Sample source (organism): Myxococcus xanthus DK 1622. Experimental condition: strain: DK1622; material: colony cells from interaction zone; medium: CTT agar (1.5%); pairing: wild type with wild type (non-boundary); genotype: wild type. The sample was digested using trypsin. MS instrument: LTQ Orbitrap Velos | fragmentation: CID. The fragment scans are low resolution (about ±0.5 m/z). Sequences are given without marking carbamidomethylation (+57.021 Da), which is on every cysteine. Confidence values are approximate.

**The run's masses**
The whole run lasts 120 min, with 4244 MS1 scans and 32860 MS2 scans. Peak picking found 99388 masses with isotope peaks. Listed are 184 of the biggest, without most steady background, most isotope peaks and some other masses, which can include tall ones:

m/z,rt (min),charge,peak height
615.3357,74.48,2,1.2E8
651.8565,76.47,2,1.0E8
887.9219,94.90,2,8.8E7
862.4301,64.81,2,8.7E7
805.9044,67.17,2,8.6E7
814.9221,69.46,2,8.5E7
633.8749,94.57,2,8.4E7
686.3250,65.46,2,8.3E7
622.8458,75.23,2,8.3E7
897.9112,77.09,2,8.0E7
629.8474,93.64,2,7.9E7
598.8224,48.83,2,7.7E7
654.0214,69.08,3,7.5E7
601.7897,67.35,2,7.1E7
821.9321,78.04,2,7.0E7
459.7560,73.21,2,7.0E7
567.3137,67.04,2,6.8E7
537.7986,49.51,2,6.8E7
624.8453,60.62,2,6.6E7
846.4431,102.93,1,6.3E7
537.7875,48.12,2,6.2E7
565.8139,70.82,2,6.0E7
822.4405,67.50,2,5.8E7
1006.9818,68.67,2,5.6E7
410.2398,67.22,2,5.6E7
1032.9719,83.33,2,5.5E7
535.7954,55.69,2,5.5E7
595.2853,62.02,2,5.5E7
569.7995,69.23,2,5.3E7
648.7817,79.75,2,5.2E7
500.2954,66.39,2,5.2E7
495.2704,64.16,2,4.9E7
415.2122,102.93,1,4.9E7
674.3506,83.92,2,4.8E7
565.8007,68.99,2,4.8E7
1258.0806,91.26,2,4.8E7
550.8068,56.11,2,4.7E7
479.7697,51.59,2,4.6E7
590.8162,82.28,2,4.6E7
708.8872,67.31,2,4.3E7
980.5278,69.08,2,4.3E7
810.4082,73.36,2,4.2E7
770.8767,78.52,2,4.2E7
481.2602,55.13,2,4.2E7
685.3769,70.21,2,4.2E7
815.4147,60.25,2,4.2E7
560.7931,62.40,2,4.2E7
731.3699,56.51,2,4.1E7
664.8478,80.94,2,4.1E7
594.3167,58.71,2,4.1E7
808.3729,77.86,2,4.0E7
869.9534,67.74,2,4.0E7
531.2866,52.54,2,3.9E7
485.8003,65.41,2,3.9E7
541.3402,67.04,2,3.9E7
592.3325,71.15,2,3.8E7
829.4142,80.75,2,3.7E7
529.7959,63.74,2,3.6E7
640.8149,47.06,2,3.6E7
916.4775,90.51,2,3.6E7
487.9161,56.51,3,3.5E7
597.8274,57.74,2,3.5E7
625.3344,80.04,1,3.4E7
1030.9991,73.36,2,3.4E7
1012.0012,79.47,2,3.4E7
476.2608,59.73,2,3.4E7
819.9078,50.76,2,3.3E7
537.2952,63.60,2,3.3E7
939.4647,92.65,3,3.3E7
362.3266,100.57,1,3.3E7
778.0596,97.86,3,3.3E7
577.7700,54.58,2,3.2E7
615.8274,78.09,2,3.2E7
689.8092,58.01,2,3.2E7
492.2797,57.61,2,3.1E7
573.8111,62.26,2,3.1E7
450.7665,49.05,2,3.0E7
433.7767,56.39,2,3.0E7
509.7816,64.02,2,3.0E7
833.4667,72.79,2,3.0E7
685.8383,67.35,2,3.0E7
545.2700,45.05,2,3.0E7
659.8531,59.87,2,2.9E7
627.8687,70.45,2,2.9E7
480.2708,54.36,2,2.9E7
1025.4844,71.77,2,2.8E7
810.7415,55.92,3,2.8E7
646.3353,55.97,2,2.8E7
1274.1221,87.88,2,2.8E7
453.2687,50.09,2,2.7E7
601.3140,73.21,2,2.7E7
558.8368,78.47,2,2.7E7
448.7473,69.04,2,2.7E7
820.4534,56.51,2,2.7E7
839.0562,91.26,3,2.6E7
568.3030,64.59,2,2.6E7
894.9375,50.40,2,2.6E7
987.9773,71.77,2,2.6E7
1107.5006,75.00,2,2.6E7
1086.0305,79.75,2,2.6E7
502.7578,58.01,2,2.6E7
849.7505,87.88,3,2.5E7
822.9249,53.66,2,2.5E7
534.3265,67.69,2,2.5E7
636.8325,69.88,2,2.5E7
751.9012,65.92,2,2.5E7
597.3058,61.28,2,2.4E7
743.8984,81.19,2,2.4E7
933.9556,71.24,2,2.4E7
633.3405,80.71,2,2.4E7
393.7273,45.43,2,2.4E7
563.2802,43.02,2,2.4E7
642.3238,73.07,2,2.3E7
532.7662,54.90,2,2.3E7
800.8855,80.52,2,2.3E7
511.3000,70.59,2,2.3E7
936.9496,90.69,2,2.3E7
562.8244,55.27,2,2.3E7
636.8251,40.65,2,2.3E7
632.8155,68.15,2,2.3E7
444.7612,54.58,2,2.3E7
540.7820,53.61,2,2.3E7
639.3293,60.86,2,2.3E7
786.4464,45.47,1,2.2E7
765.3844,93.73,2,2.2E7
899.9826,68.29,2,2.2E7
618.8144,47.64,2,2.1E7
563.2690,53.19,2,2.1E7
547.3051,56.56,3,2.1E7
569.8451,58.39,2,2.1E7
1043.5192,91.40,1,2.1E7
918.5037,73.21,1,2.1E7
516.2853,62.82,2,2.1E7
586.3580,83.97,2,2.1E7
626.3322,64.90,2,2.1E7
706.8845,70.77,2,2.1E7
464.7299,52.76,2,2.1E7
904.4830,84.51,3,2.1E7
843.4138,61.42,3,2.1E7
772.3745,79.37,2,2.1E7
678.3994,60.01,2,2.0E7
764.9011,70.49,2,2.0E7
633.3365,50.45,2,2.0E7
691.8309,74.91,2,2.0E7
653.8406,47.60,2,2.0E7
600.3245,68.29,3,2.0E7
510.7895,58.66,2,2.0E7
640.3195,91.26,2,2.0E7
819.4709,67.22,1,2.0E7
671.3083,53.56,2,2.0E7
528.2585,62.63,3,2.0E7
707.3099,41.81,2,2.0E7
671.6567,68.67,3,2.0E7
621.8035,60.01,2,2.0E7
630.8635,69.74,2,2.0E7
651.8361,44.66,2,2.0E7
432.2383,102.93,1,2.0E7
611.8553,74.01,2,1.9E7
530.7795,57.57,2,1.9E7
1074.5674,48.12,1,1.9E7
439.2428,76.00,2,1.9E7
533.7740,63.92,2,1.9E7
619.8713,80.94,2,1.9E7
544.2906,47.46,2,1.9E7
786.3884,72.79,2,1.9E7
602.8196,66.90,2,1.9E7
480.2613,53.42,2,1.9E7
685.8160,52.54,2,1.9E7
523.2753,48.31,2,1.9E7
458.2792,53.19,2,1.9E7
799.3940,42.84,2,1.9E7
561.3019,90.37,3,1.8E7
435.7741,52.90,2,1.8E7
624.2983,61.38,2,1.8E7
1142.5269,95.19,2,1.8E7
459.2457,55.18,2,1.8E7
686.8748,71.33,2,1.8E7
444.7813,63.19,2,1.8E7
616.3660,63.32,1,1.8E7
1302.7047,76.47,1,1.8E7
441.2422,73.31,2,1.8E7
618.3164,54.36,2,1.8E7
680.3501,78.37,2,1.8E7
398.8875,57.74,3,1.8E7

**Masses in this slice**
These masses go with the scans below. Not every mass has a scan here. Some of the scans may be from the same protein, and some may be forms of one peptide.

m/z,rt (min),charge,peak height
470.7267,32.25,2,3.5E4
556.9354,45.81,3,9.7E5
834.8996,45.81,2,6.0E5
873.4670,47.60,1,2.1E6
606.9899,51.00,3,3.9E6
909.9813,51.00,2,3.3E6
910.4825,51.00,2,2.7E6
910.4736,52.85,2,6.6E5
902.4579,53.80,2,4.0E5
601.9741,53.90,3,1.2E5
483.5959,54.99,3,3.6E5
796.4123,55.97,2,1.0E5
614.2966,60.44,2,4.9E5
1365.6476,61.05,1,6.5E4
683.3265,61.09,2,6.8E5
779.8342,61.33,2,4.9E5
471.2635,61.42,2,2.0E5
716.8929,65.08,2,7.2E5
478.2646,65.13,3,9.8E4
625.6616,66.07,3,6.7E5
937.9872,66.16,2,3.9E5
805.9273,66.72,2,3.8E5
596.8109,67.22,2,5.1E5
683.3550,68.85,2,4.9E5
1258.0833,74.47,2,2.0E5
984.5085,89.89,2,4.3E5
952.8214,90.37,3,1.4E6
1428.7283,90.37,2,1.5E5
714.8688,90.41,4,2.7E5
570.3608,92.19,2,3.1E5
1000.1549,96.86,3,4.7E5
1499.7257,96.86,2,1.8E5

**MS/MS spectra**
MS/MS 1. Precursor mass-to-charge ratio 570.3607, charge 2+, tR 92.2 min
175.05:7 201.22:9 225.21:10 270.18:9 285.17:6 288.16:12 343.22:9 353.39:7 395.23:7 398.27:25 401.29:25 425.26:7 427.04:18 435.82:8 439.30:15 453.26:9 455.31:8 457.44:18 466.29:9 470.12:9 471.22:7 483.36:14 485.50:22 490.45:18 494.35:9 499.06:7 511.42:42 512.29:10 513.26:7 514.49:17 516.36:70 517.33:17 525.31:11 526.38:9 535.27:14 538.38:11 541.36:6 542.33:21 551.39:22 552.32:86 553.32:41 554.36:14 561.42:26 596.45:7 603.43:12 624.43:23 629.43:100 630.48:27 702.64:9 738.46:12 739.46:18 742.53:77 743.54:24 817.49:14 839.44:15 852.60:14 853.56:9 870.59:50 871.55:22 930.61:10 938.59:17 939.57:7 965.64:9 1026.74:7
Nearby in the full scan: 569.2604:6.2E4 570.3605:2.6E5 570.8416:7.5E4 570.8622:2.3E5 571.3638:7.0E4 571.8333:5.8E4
Leading candidate: LGVQLLDIIR (almost certain)
Protein: non-specific serine/threonine protein kinase (MXAN_6619, Q1CXY6)
Fragment matches: y5 at 629.43, y6 at 742.53, y4 at 516.36, y7 at 870.59, b5 at 511.42, y5 iso1 at 630.48, parent-H2O++ at 561.42, b4 at 398.27, y3 at 401.29, y6 iso1 at 743.54, b6 at 624.43, y8++ at 485.50, y7 iso1 at 871.55, b7 at 739.46, y4 iso1 at 517.33, b8 or y7-H2O at 852.60, a5 at 483.36, y2 at 288.16, b5 iso1 at 512.29, b5-NH3 at 494.35, b3 at 270.18, b9 at 965.64, y7++ at 435.82, a6 at 596.45, y1 at 175.05, y9 at 1026.74

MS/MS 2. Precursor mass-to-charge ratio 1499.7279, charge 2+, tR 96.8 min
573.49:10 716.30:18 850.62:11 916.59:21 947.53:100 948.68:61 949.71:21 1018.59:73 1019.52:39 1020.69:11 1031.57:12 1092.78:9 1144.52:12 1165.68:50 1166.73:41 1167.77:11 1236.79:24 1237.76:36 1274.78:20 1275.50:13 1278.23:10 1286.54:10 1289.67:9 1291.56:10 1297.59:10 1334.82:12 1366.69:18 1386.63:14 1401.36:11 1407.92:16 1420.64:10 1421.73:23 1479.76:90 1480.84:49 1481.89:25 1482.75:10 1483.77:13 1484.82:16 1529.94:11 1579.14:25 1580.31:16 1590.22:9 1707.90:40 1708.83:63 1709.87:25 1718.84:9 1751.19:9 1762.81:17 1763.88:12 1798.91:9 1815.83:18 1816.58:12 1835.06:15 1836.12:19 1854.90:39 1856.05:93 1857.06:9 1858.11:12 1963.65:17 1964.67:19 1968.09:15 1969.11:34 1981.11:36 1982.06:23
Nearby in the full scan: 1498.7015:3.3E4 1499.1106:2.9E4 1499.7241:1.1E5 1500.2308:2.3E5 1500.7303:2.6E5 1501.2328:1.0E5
Leading candidate: AQCQLSDIDLFEVNEAFAPQYLAVEK (highly likely)
Protein: Beta-ketothiolase (bktB, Q1D003)
Fragment matches: y8 at 947.53, y13 at 1479.76, y9 at 1018.59, y8 iso1 at 948.68, y10 at 1165.68, y13 iso1 at 1480.84, y10 iso1 at 1166.73, y15 at 1707.90, y9 iso1 at 1019.52, y16 at 1854.90, b17 at 1981.11, y11 at 1236.79, b17 iso1 at 1982.06, b8 at 916.59, b11-NH3 at 1274.78, b16-H2O at 1815.83, b15 at 1762.81, y17 at 1968.09, b15 iso1 at 1763.88, b10 at 1144.52, b9 at 1031.57, y7 at 850.62, b11 at 1291.56, b12 at 1420.64

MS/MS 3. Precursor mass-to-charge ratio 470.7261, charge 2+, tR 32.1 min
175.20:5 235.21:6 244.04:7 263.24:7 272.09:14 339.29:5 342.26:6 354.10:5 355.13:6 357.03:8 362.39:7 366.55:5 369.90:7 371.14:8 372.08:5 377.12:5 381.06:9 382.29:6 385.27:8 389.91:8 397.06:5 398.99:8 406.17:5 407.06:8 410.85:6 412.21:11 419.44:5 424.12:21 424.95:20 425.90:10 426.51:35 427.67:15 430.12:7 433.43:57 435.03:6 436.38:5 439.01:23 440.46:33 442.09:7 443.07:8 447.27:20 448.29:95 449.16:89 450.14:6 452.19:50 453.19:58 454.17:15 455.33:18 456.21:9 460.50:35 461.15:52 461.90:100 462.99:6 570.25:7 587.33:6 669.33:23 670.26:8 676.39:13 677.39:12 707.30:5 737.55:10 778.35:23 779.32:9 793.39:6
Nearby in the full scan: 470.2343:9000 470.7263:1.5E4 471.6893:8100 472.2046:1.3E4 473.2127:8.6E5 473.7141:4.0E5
Leading candidate: DGVVHAGAASG (almost certain)
Protein: Beta-ketothiolase (bktB, Q1D003)
Fragment matches: parent-H2O++ at 461.90, y6 or b10++ at 433.43, b9 at 778.35, y8 at 669.33, b3 at 272.09, b9 iso1 at 779.32, b9++ at 389.91, b4 at 371.14, y8 iso1 at 670.26, y7 at 570.25, a3 at 244.04, b8 at 707.30

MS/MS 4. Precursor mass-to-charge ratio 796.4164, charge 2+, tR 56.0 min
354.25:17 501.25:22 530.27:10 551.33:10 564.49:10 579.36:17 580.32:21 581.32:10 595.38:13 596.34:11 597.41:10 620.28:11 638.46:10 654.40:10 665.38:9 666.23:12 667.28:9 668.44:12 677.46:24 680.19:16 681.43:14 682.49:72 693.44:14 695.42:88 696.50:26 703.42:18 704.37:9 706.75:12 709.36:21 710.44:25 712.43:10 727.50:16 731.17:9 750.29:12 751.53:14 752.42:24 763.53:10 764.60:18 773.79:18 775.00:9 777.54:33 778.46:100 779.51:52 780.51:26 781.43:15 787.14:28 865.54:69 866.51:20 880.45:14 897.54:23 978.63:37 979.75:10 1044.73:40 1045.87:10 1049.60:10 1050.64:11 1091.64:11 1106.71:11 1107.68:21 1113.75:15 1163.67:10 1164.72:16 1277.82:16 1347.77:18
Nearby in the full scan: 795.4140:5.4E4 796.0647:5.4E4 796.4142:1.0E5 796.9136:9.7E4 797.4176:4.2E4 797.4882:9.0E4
Leading candidate: TNVNGGAIAVGHPLGASG (almost certain)
Protein: Beta-ketothiolase (bktB, Q1D003)
Fragment matches: y8 at 695.42, y10 at 865.54, y11 at 978.63, y8 iso1 at 696.50, b8-NH3 at 710.44, b10 at 897.54, y6 at 501.25, b8-H2O at 709.36, y10 iso1 at 866.51, y15 at 1277.82, b8 at 727.50, b10-NH3 at 880.45, y13 at 1106.71, b12 at 1091.64, y14 at 1163.67, y12 at 1049.60, y11 iso1 at 979.75, y7 at 638.46

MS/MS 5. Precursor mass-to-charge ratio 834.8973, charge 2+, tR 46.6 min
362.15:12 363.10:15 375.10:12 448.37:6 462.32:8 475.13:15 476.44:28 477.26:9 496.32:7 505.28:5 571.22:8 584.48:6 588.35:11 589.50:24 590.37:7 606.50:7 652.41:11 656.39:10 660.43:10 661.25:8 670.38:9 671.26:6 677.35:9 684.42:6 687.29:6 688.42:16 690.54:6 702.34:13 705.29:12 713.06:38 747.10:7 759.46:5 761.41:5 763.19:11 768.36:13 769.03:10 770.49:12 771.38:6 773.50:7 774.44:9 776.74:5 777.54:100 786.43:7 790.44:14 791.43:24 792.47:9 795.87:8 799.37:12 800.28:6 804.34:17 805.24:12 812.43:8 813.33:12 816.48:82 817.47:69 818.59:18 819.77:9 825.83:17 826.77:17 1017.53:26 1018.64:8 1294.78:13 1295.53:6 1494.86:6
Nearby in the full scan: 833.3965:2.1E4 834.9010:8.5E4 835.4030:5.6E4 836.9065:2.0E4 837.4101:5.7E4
Leading candidate: DEHNRPETSVESLR (almost certain)
Protein: Beta-ketothiolase (bktB, Q1D003)
Fragment matches: y13++ at 777.54, y12++ at 713.06, y9 at 1017.53, y7 at 791.43, parent-H2O++ at 825.83, b11 at 1294.78, y3 at 375.10, b5 at 652.41, y7-NH3 at 774.44, y7 iso1 at 792.47, y9 iso1 at 1018.64, b4 at 496.32, y7-H2O at 773.50, y6 at 690.54, b13 at 1494.86

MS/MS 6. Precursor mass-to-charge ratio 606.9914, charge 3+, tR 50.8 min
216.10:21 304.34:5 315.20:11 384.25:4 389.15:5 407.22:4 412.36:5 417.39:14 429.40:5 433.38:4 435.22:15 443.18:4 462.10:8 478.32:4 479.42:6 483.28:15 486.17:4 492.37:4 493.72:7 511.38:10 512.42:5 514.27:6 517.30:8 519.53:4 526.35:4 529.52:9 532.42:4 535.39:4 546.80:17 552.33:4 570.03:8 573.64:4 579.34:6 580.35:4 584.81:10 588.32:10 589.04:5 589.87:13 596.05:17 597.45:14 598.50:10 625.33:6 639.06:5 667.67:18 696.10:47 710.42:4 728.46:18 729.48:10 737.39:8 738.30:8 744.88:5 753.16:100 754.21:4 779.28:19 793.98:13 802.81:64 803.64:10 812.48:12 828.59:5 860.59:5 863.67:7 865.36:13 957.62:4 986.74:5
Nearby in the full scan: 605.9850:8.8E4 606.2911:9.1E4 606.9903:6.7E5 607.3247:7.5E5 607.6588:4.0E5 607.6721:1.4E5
Leading candidate: TNVNGGAIAVGHPLGASGAR (almost certain)
Protein: Beta-ketothiolase (bktB, Q1D003)
Fragment matches: y17++ at 753.16, y18++ at 802.81, y16++ at 696.10, b2 at 216.10, y8 at 728.46, y15++ at 667.67, y9 at 865.36, b3 at 315.20, y8 iso1 at 729.48, y11++ at 511.38, y14++ at 639.06, b4 at 429.40, b5 at 486.17

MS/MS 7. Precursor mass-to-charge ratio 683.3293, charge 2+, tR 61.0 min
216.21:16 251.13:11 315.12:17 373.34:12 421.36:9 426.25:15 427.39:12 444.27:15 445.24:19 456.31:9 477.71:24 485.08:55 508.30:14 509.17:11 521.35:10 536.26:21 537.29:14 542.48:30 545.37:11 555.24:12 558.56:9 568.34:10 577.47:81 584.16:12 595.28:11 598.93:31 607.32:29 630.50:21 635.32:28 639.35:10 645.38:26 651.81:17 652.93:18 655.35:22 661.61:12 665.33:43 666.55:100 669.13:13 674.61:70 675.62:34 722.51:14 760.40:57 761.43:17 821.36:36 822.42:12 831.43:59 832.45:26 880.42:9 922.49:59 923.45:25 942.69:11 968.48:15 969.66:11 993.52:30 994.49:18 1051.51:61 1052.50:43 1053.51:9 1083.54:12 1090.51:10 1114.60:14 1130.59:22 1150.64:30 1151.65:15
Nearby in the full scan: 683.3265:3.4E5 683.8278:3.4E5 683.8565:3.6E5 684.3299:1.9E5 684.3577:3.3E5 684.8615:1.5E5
Leading candidate: TNVETWNSMGVK (almost certain)
Protein: Iron-sulfur cluster binding protein (MXAN_0286, Q1DFK7)
Fragment matches: parent-H2O++ at 674.61, y9 at 1051.51, y8 at 922.49, y9 iso1 at 1052.50, y7 at 821.36, y10 at 1150.64, y6 at 635.32, y8 iso1 at 923.45, b3 at 315.12, b2 at 216.21, b4 at 444.27, y10 iso1 at 1151.65, b4-H2O at 426.25, y7 iso1 at 822.42, b5 at 545.37, y5 at 521.35

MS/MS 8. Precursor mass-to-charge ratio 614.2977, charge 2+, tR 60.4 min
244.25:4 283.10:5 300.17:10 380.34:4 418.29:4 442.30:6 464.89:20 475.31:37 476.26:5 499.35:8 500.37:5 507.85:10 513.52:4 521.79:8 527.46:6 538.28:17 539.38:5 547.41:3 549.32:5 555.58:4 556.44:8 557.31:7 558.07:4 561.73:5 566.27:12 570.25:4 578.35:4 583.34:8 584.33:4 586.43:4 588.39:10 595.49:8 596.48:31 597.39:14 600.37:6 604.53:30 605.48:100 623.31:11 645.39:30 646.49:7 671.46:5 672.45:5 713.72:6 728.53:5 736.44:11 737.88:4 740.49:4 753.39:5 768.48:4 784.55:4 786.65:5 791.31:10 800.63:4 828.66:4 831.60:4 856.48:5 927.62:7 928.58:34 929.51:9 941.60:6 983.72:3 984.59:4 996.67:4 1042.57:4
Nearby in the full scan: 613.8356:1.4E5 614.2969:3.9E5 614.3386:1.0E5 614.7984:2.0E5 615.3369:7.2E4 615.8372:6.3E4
Leading candidate: QGNPWGLGQDR (almost certain)
Protein: Iron-sulfur cluster binding protein (MXAN_0286, Q1DFK7)
Fragment matches: parent-H2O++ at 605.48, y4 at 475.31, y8 at 928.58, y6 at 645.39, y8++ at 464.89, b5-NH3 at 566.27, b7-NH3 at 736.44, b6-NH3 at 623.31, y5 at 588.39, b3 at 300.17, y8 iso1 at 929.51, b5 at 583.34, y9++ at 521.79, y6 iso1 at 646.49, y4 iso1 at 476.26, b3-NH3 at 283.10, b7 at 753.39, y7 at 831.60, y9 at 1042.57, b4-NH3 at 380.34, y3 at 418.29

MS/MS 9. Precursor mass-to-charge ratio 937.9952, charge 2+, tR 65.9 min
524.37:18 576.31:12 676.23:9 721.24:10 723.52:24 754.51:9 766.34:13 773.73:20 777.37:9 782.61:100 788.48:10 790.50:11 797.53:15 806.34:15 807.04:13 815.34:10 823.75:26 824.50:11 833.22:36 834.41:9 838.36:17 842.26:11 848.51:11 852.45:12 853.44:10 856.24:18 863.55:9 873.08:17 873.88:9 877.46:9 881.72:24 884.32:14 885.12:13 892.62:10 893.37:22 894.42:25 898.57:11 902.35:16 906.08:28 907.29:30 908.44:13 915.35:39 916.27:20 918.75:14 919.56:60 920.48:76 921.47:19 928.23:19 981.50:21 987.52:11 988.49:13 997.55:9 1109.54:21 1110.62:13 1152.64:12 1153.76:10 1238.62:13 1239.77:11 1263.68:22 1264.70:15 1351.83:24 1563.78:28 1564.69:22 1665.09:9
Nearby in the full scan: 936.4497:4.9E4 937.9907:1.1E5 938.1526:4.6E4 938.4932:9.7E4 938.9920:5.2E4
Leading candidate: LPTPDLEKEEFGTATVK (almost certain)
Protein: Iron-sulfur cluster binding protein (MXAN_0286, Q1DFK7)
Fragment matches: y14++ at 782.61, y15++ at 833.22, y14 at 1563.78, b8 at 894.42, y7 at 723.52, y16++ at 881.72, y12 at 1351.83, y14 iso1 at 1564.69, y9 at 981.50, y10 at 1109.54, b5 at 524.37, b7 at 766.34, y11 at 1238.62, y10 iso1 at 1110.62, y8 at 852.45, y6 at 576.31, b10 at 1152.64, y11 iso1 at 1239.77, b10 iso1 at 1153.76, b8-NH3 at 877.46, y15 at 1665.09

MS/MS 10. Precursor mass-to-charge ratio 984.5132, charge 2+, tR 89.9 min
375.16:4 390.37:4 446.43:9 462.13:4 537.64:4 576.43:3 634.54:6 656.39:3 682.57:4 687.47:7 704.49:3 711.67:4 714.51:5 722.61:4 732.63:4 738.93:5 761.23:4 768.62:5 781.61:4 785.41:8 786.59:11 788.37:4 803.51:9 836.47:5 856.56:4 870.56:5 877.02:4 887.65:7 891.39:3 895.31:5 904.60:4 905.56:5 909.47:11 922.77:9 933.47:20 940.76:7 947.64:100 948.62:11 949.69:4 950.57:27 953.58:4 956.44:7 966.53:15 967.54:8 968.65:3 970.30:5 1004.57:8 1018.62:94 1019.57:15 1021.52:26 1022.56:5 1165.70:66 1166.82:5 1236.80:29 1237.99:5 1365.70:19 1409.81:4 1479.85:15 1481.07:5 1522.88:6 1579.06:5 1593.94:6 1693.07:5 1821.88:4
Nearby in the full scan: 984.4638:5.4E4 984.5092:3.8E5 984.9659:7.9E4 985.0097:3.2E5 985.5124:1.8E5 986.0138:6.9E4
Compared with scan 2, this peptide measures about 1030.43 Da lighter. Recurring here: that scan's y8, y9, y10, y11 and y13. Shifted by that mass: scan 2's b12 to 390.37 (b3 here), b17 to 950.57 (b8 here).
Leading candidate: LFEVNEAFAPQYLAVEK (almost certain)
Protein: Beta-ketothiolase (bktB, Q1D003)
Fragment matches: y8 at 947.64, y9 at 1018.62, y10 at 1165.70, y11 at 1236.80, b8 at 950.57, b9 at 1021.52, b8-NH3 at 933.47, y12 at 1365.70, y13 at 1479.85, y9 iso1 at 1019.57, b7-NH3 at 786.59, y8 iso1 at 948.62, y4 at 446.43, b7 at 803.51, b9-NH3 at 1004.57, b7-H2O at 785.41, b14 at 1593.94, b13 at 1522.88, y11 iso1 at 1237.99, b15 at 1693.07, b9 iso1 at 1022.56, y10 iso1 at 1166.82, y14 at 1579.06, b6-H2O at 714.51, b16 at 1821.88, b12 at 1409.81, b3 at 390.37, y6 at 722.61

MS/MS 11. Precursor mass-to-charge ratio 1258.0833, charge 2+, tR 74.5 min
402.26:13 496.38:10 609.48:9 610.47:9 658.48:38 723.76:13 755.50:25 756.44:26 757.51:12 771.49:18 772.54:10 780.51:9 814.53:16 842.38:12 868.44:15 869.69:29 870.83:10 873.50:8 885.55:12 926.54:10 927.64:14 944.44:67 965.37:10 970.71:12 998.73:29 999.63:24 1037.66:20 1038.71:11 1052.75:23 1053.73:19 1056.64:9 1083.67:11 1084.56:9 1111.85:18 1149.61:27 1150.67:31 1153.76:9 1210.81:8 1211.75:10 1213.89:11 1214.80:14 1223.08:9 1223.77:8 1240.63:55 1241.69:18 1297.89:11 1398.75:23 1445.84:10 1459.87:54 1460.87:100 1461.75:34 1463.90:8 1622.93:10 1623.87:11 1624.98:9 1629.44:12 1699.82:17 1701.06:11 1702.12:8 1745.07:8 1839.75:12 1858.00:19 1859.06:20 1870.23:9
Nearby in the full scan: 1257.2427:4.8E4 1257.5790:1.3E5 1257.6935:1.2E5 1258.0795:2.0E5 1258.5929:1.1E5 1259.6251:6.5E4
Leading candidate: GGTDDAEGLATETSGTPLALPEAGER (highly likely)
Protein: Peptidase M3 (MXAN_1420, Q1DCE6)
Fragment matches: y6 at 658.48, y23++ at 1150.67, y14 at 1398.75, y10 at 1052.75, b20 iso1 at 1859.06, b20 at 1858.00, y10 iso1 at 1053.73, y7 at 771.49, y17 at 1699.82, y8 at 842.38, y13 at 1297.89, y7 iso1 at 772.54, b16-H2O at 1445.84, y19 at 1870.23, y11 at 1153.76, b16 at 1463.90, b19 at 1745.07, y12 at 1210.81

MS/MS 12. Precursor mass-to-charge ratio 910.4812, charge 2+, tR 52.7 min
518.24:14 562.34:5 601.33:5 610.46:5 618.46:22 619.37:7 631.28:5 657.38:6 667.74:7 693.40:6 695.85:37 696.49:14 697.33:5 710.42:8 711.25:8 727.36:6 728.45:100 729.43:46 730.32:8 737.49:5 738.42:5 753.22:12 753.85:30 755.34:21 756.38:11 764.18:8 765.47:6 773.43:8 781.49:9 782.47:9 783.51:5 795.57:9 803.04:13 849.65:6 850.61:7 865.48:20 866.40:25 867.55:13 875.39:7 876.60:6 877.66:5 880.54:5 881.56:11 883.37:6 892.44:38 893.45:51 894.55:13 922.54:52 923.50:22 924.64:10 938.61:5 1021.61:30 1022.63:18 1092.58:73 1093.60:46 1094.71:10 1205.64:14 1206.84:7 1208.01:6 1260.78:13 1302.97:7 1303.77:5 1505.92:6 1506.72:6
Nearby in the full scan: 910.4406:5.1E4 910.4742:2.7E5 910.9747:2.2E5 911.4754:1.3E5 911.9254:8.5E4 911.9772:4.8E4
Leading candidate: TNVN(+0.98)GGAIAVGHPLGASGAR (less likely)
Protein: Beta-ketothiolase (bktB, Q1D003), if the peptide is right
Fragment matches: y8 at 728.45, y12 at 1092.58, y10 at 922.54, y8 iso1 at 729.43, y12 iso1 at 1093.60, y16++ at 695.85, y11 at 1021.61, y10 iso1 at 923.50, y9 at 865.48, y11 iso1 at 1022.63, y6 at 518.24, y13 at 1205.64, y18++ at 803.04, b10-NH3 at 881.56, b9-NH3 at 782.47, b9-H2O at 781.49, b8-H2O or y8-H2O at 710.42, y17 at 1505.92, y17 iso1 at 1506.72, b10-H2O at 880.54, y7 at 631.28, b9-NH3 iso1 at 783.51, b11-NH3 at 938.61

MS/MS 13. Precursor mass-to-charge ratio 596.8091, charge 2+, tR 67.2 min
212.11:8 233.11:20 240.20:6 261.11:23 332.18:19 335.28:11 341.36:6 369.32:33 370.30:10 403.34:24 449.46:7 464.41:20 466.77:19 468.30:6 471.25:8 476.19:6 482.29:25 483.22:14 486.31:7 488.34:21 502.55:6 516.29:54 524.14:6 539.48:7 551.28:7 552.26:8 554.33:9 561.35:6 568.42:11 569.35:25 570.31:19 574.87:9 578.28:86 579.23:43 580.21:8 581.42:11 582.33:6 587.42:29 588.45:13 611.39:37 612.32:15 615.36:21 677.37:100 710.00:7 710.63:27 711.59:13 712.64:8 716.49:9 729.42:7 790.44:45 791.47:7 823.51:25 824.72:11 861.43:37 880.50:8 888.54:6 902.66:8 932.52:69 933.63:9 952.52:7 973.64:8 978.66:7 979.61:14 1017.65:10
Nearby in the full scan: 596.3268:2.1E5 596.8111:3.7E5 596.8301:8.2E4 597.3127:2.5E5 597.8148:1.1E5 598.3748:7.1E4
Leading candidate: FLAALVNECR (almost certain)
Protein: non-specific serine/threonine protein kinase (MXAN_6619, Q1CXY6)
Fragment matches: y5 at 677.37, y4 at 578.28, y8 at 932.52, b5 at 516.29, y6 at 790.44, y4 iso1 at 579.23, y7 at 861.43, b4 at 403.34, b2 at 261.11, b6 at 615.36, y3 at 464.41, a2 at 233.11, y8++ at 466.77, b3 at 332.18, y2 at 335.28, y8 iso1 at 933.63, y6 iso1 at 791.47, b7 at 729.42, y4-NH3 at 561.35

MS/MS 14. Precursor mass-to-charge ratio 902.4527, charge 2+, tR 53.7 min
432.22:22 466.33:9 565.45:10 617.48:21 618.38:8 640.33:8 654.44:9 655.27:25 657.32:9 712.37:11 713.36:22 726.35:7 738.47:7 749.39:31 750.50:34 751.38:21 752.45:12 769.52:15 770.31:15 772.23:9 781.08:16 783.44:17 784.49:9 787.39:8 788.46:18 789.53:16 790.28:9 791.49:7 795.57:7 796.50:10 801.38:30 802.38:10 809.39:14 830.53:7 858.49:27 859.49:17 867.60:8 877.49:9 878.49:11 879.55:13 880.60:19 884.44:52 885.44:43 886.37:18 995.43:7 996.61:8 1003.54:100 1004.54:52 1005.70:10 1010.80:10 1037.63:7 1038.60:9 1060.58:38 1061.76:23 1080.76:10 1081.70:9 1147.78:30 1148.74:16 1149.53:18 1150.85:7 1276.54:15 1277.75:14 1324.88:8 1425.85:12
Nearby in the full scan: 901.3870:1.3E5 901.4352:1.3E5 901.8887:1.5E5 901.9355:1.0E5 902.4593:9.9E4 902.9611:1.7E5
Leading candidate: LETLAESGPPPGPPQDAK (highly likely)
Protein: non-specific serine/threonine protein kinase (MXAN_6619, Q1CXY6)
Fragment matches: y10 at 1003.54, y10 iso1 at 1004.54, y11 at 1060.58, y12 at 1147.78, b8 at 801.38, y6 at 655.27, y11 iso1 at 1061.76, b12 at 1149.53, b8-H2O at 783.44, y12 iso1 at 1148.74, y13 at 1276.54, y8 at 809.39, y7 at 712.37, b8 iso1 at 802.38, b6 at 657.32, b8-H2O iso1 at 784.49, b6-NH3 at 640.33, b10 at 995.43, b7-H2O at 726.35

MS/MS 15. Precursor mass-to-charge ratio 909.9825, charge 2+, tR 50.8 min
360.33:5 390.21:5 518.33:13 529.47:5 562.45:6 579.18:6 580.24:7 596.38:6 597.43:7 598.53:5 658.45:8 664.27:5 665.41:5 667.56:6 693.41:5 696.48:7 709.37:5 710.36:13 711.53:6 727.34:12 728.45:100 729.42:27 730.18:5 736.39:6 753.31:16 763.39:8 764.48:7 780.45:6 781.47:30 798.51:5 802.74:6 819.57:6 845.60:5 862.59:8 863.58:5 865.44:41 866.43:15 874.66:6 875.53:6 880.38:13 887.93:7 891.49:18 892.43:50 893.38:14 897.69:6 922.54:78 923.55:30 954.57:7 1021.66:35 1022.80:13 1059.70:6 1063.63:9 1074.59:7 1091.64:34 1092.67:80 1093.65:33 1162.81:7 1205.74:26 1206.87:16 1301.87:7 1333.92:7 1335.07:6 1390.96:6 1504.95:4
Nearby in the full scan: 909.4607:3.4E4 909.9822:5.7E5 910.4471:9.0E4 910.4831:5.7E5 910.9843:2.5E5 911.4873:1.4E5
Same neutral mass as scan 6, in a different charge state and at about the same time. The peaks in common include scan 6's y8, y9, y15++ and y17++.
Leading candidate: TNVNGGAIAVGHPLGASGAR (almost certain)
Protein: Beta-ketothiolase (bktB, Q1D003)
Fragment matches: y8 at 728.45, y12 at 1092.67, y10 at 922.54, y9 at 865.44, y11 at 1021.66, b12 at 1091.64, y12 iso1 at 1093.65, y10 iso1 at 923.55, b9-NH3 at 781.47, y8 iso1 at 729.42, y13 at 1205.74, y17++ at 753.31, y13 iso1 at 1206.87, y9 iso1 at 866.43, b8-NH3 at 710.36, b10-NH3 at 880.38, y11 iso1 at 1022.80, y6 at 518.33, b8 at 727.34, a12 at 1063.63, b14 at 1301.87, b7-NH3 at 597.43, y15 at 1333.92, b11 at 954.57, y16 at 1390.96, b9-H2O at 780.45, y15 iso1 at 1335.07, y15++ at 667.56, b7-H2O at 596.38, b8-H2O at 709.37, y4 at 390.21, b9 at 798.51, y17 at 1504.95

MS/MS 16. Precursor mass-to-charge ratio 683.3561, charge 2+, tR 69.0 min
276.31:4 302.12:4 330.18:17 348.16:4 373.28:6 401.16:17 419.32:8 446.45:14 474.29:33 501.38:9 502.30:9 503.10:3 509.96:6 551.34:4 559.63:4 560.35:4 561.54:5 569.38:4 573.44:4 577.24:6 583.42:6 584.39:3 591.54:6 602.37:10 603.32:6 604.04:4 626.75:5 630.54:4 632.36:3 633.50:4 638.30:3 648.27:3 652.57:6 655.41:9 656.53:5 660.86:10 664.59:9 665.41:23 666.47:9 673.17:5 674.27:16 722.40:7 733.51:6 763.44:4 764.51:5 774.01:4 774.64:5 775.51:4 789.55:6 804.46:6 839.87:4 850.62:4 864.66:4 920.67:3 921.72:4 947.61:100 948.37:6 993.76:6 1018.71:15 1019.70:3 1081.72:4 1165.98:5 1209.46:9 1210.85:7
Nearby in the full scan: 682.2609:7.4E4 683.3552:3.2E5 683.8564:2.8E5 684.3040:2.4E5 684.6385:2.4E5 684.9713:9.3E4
Against scan 10, the neutral mass is about 602.31 Da lighter. The peaks in common include scan 10's y4, y8 and y9. Shifted by that mass: that scan's b8 to 348.16 (b3 here), b9 to 419.32 (b4 here), b13 to 920.67 (b8 here).
Leading candidate: EAFAPQYLAVEK (almost certain)
Protein: Beta-ketothiolase (bktB, Q1D003)
Fragment matches: y8 at 947.61, y8++ at 474.29, b3-H2O at 330.18, b4-H2O at 401.16, parent-H2O++ at 674.27, y9 at 1018.71, y4 at 446.45, b4 at 419.32, y9++ at 509.96, y10++ at 583.42, b7-H2O at 789.55, y2 at 276.31, b3 at 348.16, y7 at 850.62, b8 at 920.67, y9 iso1 at 1019.70

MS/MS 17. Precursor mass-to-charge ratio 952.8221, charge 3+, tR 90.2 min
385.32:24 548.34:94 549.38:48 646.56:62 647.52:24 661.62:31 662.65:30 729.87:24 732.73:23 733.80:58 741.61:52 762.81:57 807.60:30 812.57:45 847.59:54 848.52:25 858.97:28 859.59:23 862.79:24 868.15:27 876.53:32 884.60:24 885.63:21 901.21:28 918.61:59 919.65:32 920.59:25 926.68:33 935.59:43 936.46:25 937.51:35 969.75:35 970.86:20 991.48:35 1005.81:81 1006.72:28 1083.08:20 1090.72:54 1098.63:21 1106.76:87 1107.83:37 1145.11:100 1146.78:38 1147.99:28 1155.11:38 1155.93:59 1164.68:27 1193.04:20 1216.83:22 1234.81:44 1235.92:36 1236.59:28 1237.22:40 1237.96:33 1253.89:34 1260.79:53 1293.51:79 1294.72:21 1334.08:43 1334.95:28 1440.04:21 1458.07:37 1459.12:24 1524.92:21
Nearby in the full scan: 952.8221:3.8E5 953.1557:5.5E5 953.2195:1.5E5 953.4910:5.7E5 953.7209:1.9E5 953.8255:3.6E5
Leading candidate: VSPEDVQHVVYGNVVQTSADAIYLPR (almost certain)
Protein: Beta-ketothiolase (bktB, Q1D003)
Fragment matches: y4 at 548.34, y10 at 1106.76, b19++ or y9 at 1005.81, b24++ at 1293.51, y8 at 918.61, b14++ at 762.81, y7 at 847.59, b10 at 1090.72, y11 at 1234.81, b22++ at 1155.11, y10 iso1 at 1107.83, y11 iso1 at 1235.92, b11 at 1253.89, b17++ at 926.68, y8 iso1 at 919.65, y5 at 661.62, b23++ or b11-NH3 at 1236.59, y7 iso1 at 848.52, y3 or a4 at 385.32, y6 at 732.73, y11-H2O at 1216.83, b21++ at 1098.63

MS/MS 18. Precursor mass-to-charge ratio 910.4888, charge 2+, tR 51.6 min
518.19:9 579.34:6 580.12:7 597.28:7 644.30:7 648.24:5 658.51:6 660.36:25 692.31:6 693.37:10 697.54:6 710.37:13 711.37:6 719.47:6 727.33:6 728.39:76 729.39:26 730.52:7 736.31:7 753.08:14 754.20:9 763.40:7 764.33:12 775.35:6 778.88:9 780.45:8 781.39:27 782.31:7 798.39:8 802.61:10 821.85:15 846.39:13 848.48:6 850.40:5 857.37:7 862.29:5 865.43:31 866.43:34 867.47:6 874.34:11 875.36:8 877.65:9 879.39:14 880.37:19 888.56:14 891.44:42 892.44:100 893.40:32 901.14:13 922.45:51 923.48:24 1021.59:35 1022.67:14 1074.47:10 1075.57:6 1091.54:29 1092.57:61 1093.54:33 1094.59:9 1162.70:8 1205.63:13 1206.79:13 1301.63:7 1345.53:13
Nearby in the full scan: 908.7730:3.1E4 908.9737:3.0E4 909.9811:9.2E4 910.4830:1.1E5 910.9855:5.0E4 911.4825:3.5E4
Leading candidate: TNVNGGAIAVGHPLGASGAR picked at isotope +1 (highly likely)
Protein: Beta-ketothiolase (bktB, Q1D003)
Fragment matches: y8 at 728.39, y12 at 1092.57, y10 at 922.45, y11 at 1021.59, y12 iso1 at 1093.54, y9 at 865.43, b12 at 1091.54, b9-NH3 at 781.39, y8 iso1 at 729.39, y10 iso1 at 923.48, b10-NH3 at 880.37, b10-H2O at 879.39, y11 iso1 at 1022.67, y17++ at 753.08, b8-NH3 or y8-H2O at 710.37, y13 at 1205.63, parent-H2O++ at 901.14, y18++ at 802.61, b12-NH3 at 1074.47, y6 at 518.19, b9 at 798.39, b9-H2O at 780.45, b9-NH3 iso1 at 782.31, b7-NH3 at 597.28, b14 at 1301.63, y9-NH3 at 848.48, b8 at 727.33

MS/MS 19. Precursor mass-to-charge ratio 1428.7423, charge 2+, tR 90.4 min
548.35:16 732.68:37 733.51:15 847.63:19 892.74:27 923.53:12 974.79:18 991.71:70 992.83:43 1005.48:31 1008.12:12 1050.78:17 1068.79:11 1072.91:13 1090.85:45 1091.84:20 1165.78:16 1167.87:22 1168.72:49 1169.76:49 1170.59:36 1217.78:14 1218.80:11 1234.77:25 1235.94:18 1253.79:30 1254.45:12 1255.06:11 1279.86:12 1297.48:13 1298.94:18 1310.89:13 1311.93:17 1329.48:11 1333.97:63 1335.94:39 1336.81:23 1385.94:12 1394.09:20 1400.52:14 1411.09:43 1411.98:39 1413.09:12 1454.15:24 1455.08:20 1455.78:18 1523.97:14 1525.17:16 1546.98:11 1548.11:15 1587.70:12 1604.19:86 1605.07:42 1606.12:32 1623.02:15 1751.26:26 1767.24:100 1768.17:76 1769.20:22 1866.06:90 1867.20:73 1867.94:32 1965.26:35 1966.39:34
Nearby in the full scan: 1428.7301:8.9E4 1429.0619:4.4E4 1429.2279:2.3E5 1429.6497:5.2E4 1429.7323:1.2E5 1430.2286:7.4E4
The same neutral mass as scan 17, in a different charge state and at about the same time. Shared peaks include scan 17's b10, b11, y4, y6, y7 and y11.
Leading candidate: VSPEDVQHVVYGNVVQTSADAIYLPR (highly likely)
Protein: Beta-ketothiolase (bktB, Q1D003)
Fragment matches: y16 at 1767.24, y17 at 1866.06, y15 at 1604.19, y16 iso1 at 1768.17, y17 iso1 at 1867.20, b9 at 991.71, y12 at 1333.97, b10 at 1090.85, b9 iso1 at 992.83, y15 iso1 at 1605.07, y24++ at 1335.94, y6 at 732.68, y18 at 1965.26, y18 iso1 at 1966.39, b11 at 1253.79, b8 at 892.74, b16 at 1751.26, y11 at 1234.77, b10 iso1 at 1091.84, y7 at 847.63, b9-NH3 at 974.79, y4 at 548.35, b15 at 1623.02, y6 iso1 at 733.51, b14 at 1523.97, y11-NH3 at 1217.78, b12 at 1310.89, b10-H2O at 1072.91, y14 at 1546.98, y11-NH3 iso1 at 1218.80

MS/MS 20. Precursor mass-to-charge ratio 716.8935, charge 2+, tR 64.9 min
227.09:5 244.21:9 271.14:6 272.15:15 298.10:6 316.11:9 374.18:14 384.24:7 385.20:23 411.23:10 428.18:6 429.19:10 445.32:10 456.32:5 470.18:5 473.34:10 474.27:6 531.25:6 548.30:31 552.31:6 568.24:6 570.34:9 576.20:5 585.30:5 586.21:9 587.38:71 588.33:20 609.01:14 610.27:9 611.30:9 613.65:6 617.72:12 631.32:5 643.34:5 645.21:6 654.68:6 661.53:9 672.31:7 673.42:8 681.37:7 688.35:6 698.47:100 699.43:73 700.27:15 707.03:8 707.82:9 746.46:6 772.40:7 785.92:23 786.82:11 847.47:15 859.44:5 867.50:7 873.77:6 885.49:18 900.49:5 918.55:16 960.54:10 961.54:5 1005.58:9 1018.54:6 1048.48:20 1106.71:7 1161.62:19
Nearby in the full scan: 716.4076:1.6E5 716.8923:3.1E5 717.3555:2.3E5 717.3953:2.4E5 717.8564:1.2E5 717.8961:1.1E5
Relative to scan 17, this peptide measures about 1423.67 Da lighter. Recurring here: scan 17's y4, y5, y7, y8 and y10.
Leading candidate: VVQTSADAIYLPR (almost certain)
Protein: Beta-ketothiolase (bktB, Q1D003)
Fragment matches: y4 at 548.30, y3 at 385.20, b10 at 1048.48, b11 at 1161.62, b9 at 885.49, y8 at 918.55, y7 at 847.47, y2 at 272.15, y11-H2O++ at 609.01, b4-NH3 at 411.23, y9 at 1005.58, y5 at 661.53, parent-H2O++ at 707.82, b6 at 586.21, a7 at 673.42, y10 at 1106.71, b9-H2O at 867.50, b8 at 772.40, b4 at 428.18, y4-NH3 at 531.25, b6-H2O at 568.24, y5-H2O at 643.34, y8-H2O at 900.49

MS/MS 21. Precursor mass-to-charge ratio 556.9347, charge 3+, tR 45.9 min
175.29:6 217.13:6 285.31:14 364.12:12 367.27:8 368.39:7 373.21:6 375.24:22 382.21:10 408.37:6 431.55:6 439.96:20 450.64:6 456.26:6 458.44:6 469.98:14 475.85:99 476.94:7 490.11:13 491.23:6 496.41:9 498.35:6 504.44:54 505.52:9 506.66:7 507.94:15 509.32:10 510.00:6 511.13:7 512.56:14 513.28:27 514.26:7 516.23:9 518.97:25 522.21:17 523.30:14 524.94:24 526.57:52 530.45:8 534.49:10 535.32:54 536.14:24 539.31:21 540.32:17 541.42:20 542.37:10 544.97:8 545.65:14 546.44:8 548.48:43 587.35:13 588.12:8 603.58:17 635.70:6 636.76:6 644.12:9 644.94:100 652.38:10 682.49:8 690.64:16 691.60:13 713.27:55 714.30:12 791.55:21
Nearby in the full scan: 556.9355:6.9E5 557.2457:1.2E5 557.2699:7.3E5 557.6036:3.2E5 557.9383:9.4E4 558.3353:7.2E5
Same neutral mass as scan 5, at another charge. Shared peaks include that scan's b4, b5, y6, y7 and y12++.
Leading candidate: DEHNRPETSVESLR (almost certain)
Protein: Beta-ketothiolase (bktB, Q1D003)
Fragment matches: y12+++ at 475.85, y12++ at 713.27, y4 at 504.44, y13+++ at 518.97, y3 or b6++ at 375.24, y7 at 791.55, b7++ at 439.96, y5 at 603.58, y6 at 690.64, y10++ at 587.35, b5 at 652.38, b3 at 382.21, y9++ at 509.32, y4 iso1 at 505.52, b4 at 496.41, y1 at 175.29, a2 at 217.13

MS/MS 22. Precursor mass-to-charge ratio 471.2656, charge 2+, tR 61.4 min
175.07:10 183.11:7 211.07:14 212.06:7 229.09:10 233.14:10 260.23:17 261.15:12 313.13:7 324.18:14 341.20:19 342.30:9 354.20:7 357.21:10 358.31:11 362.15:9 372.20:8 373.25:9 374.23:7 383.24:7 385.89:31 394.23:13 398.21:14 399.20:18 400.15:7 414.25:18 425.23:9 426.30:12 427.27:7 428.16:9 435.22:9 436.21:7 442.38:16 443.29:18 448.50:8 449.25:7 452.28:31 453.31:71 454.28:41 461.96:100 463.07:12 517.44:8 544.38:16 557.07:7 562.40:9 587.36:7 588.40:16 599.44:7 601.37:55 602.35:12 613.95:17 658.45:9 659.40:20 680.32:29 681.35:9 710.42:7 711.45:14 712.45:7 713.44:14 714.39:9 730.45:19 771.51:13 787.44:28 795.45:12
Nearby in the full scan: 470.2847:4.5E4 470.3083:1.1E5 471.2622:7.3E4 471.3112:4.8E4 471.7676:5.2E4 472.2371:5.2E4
Leading candidate: NPAAAAWLK (highly likely)
Protein: Peptidase M3 (MXAN_1420, Q1DCE6)
Fragment matches: parent-H2O++ at 461.96, y6 at 659.40, y7 at 730.45, y8++ at 414.25, y2 at 260.23, y5 at 588.40, y7-NH3 at 713.44, b8 at 795.45, b5 at 425.23, y4 at 517.44, b4 at 354.20

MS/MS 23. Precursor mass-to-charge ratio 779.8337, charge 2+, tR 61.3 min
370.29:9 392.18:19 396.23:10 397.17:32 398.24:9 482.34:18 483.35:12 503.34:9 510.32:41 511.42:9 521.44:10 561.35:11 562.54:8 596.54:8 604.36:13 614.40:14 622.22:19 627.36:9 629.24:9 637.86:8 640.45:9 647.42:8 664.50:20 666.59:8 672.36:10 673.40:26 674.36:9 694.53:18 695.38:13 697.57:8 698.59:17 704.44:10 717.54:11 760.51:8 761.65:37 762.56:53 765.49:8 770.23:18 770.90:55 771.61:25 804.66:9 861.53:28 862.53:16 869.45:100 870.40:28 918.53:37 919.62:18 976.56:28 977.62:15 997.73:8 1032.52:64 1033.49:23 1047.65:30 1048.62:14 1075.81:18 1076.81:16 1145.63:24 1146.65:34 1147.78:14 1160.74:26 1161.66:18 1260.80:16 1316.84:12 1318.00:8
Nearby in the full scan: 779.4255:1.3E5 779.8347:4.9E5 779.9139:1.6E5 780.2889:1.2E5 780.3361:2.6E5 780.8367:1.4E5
Leading candidate: QGLDLYSCTECGR (almost certain)
Protein: Iron-sulfur cluster binding protein (MXAN_0286, Q1DFK7)
Fragment matches: y7 at 869.45, y8 at 1032.52, parent-H2O++ at 770.90, b5-NH3 at 510.32, b4-NH3 at 397.17, y7 iso1 at 870.40, b6-NH3 at 673.40, y9 at 1145.63, y8 iso1 at 1033.49, y5 at 622.22, y3 at 392.18, y10 at 1260.80, y5-H2O at 604.36, b6-H2O at 672.36, y4 at 521.44, b4-H2O at 396.23, b5-NH3 iso1 at 511.42, y4-H2O at 503.34, b4-NH3 iso1 at 398.24, b6-NH3 iso1 at 674.36, b7-NH3 at 760.51

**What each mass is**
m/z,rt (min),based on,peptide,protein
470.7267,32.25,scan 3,DGVVHAGAASG,bktB
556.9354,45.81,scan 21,DEHNRPETSVESLR,bktB
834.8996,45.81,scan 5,DEHNRPETSVESLR,bktB
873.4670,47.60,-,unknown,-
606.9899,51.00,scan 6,TNVNGGAIAVGHPLGASGAR,bktB
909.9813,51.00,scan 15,TNVNGGAIAVGHPLGASGAR,bktB
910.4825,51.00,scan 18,TNVNGGAIAVGHPLGASGAR picked at isotope +1,bktB
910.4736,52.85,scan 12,TNVN(+0.98)GGAIAVGHPLGASGAR (only a guess),"bktB, if the peptide is right"
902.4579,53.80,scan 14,LETLAESGPPPGPPQDAK,non-specific serine/threonine protein kinase (Q1CXY6)
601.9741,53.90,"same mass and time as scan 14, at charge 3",LETLAESGPPPGPPQDAK,non-specific serine/threonine protein kinase (Q1CXY6)
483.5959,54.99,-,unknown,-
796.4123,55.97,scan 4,TNVNGGAIAVGHPLGASG,bktB
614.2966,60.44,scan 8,QGNPWGLGQDR,Iron-sulfur cluster binding protein (Q1DFK7)
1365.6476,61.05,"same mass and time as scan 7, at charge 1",TNVETWNSMGVK,Iron-sulfur cluster binding protein (Q1DFK7)
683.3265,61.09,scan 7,TNVETWNSMGVK,Iron-sulfur cluster binding protein (Q1DFK7)
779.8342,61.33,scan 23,QGLDLYSCTECGR,Iron-sulfur cluster binding protein (Q1DFK7)
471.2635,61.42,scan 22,NPAAAAWLK,Peptidase M3 (Q1DCE6)
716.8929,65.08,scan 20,VVQTSADAIYLPR,bktB
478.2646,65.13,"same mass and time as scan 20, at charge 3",VVQTSADAIYLPR,bktB
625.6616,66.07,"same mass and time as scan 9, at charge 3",LPTPDLEKEEFGTATVK,Iron-sulfur cluster binding protein (Q1DFK7)
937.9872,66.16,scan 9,LPTPDLEKEEFGTATVK,Iron-sulfur cluster binding protein (Q1DFK7)
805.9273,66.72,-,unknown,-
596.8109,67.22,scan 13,FLAALVNECR,non-specific serine/threonine protein kinase (Q1CXY6)
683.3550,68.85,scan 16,EAFAPQYLAVEK,bktB
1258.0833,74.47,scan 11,GGTDDAEGLATETSGTPLALPEAGER,Peptidase M3 (Q1DCE6)
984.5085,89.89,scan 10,LFEVNEAFAPQYLAVEK,bktB
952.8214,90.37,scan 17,VSPEDVQHVVYGNVVQTSADAIYLPR,bktB
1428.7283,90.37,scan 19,VSPEDVQHVVYGNVVQTSADAIYLPR,bktB
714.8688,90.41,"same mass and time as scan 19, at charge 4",VSPEDVQHVVYGNVVQTSADAIYLPR,bktB
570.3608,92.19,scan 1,LGVQLLDIIR,non-specific serine/threonine protein kinase (Q1CXY6)
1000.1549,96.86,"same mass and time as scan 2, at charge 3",AQCQLSDIDLFEVNEAFAPQYLAVEK,bktB
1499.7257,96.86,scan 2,AQCQLSDIDLFEVNEAFAPQYLAVEK,bktB

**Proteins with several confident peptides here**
- Scans 1, 13 and 14: 3 peptides of non-specific serine/threonine protein kinase (MXAN_6619, Q1CXY6). These scans cover residues 230-247, 344-353 and 381-390 of its 500 residues.
- Scans 2, 3, 4, 5, 6, 10, 15, 16, 17, 18, 19, 20 and 21: 9 peptides of Beta-ketothiolase (bktB, Q1D003). These scans cover residues 49-74, 222-235, 244-254, 309-334 and 343-362 of its 398 residues. Scan 12 may belong here too.
- Scans 7, 8, 9 and 23: 4 peptides of Iron-sulfur cluster binding protein (MXAN_0286, Q1DFK7). These scans cover residues 270-286, 292-304, 415-425 and 508-519 of its 735 residues.
- Scans 11 and 22: 2 peptides of Peptidase M3 (MXAN_1420, Q1DCE6). These scans cover residues 501-509 and 515-540 of its 547 residues.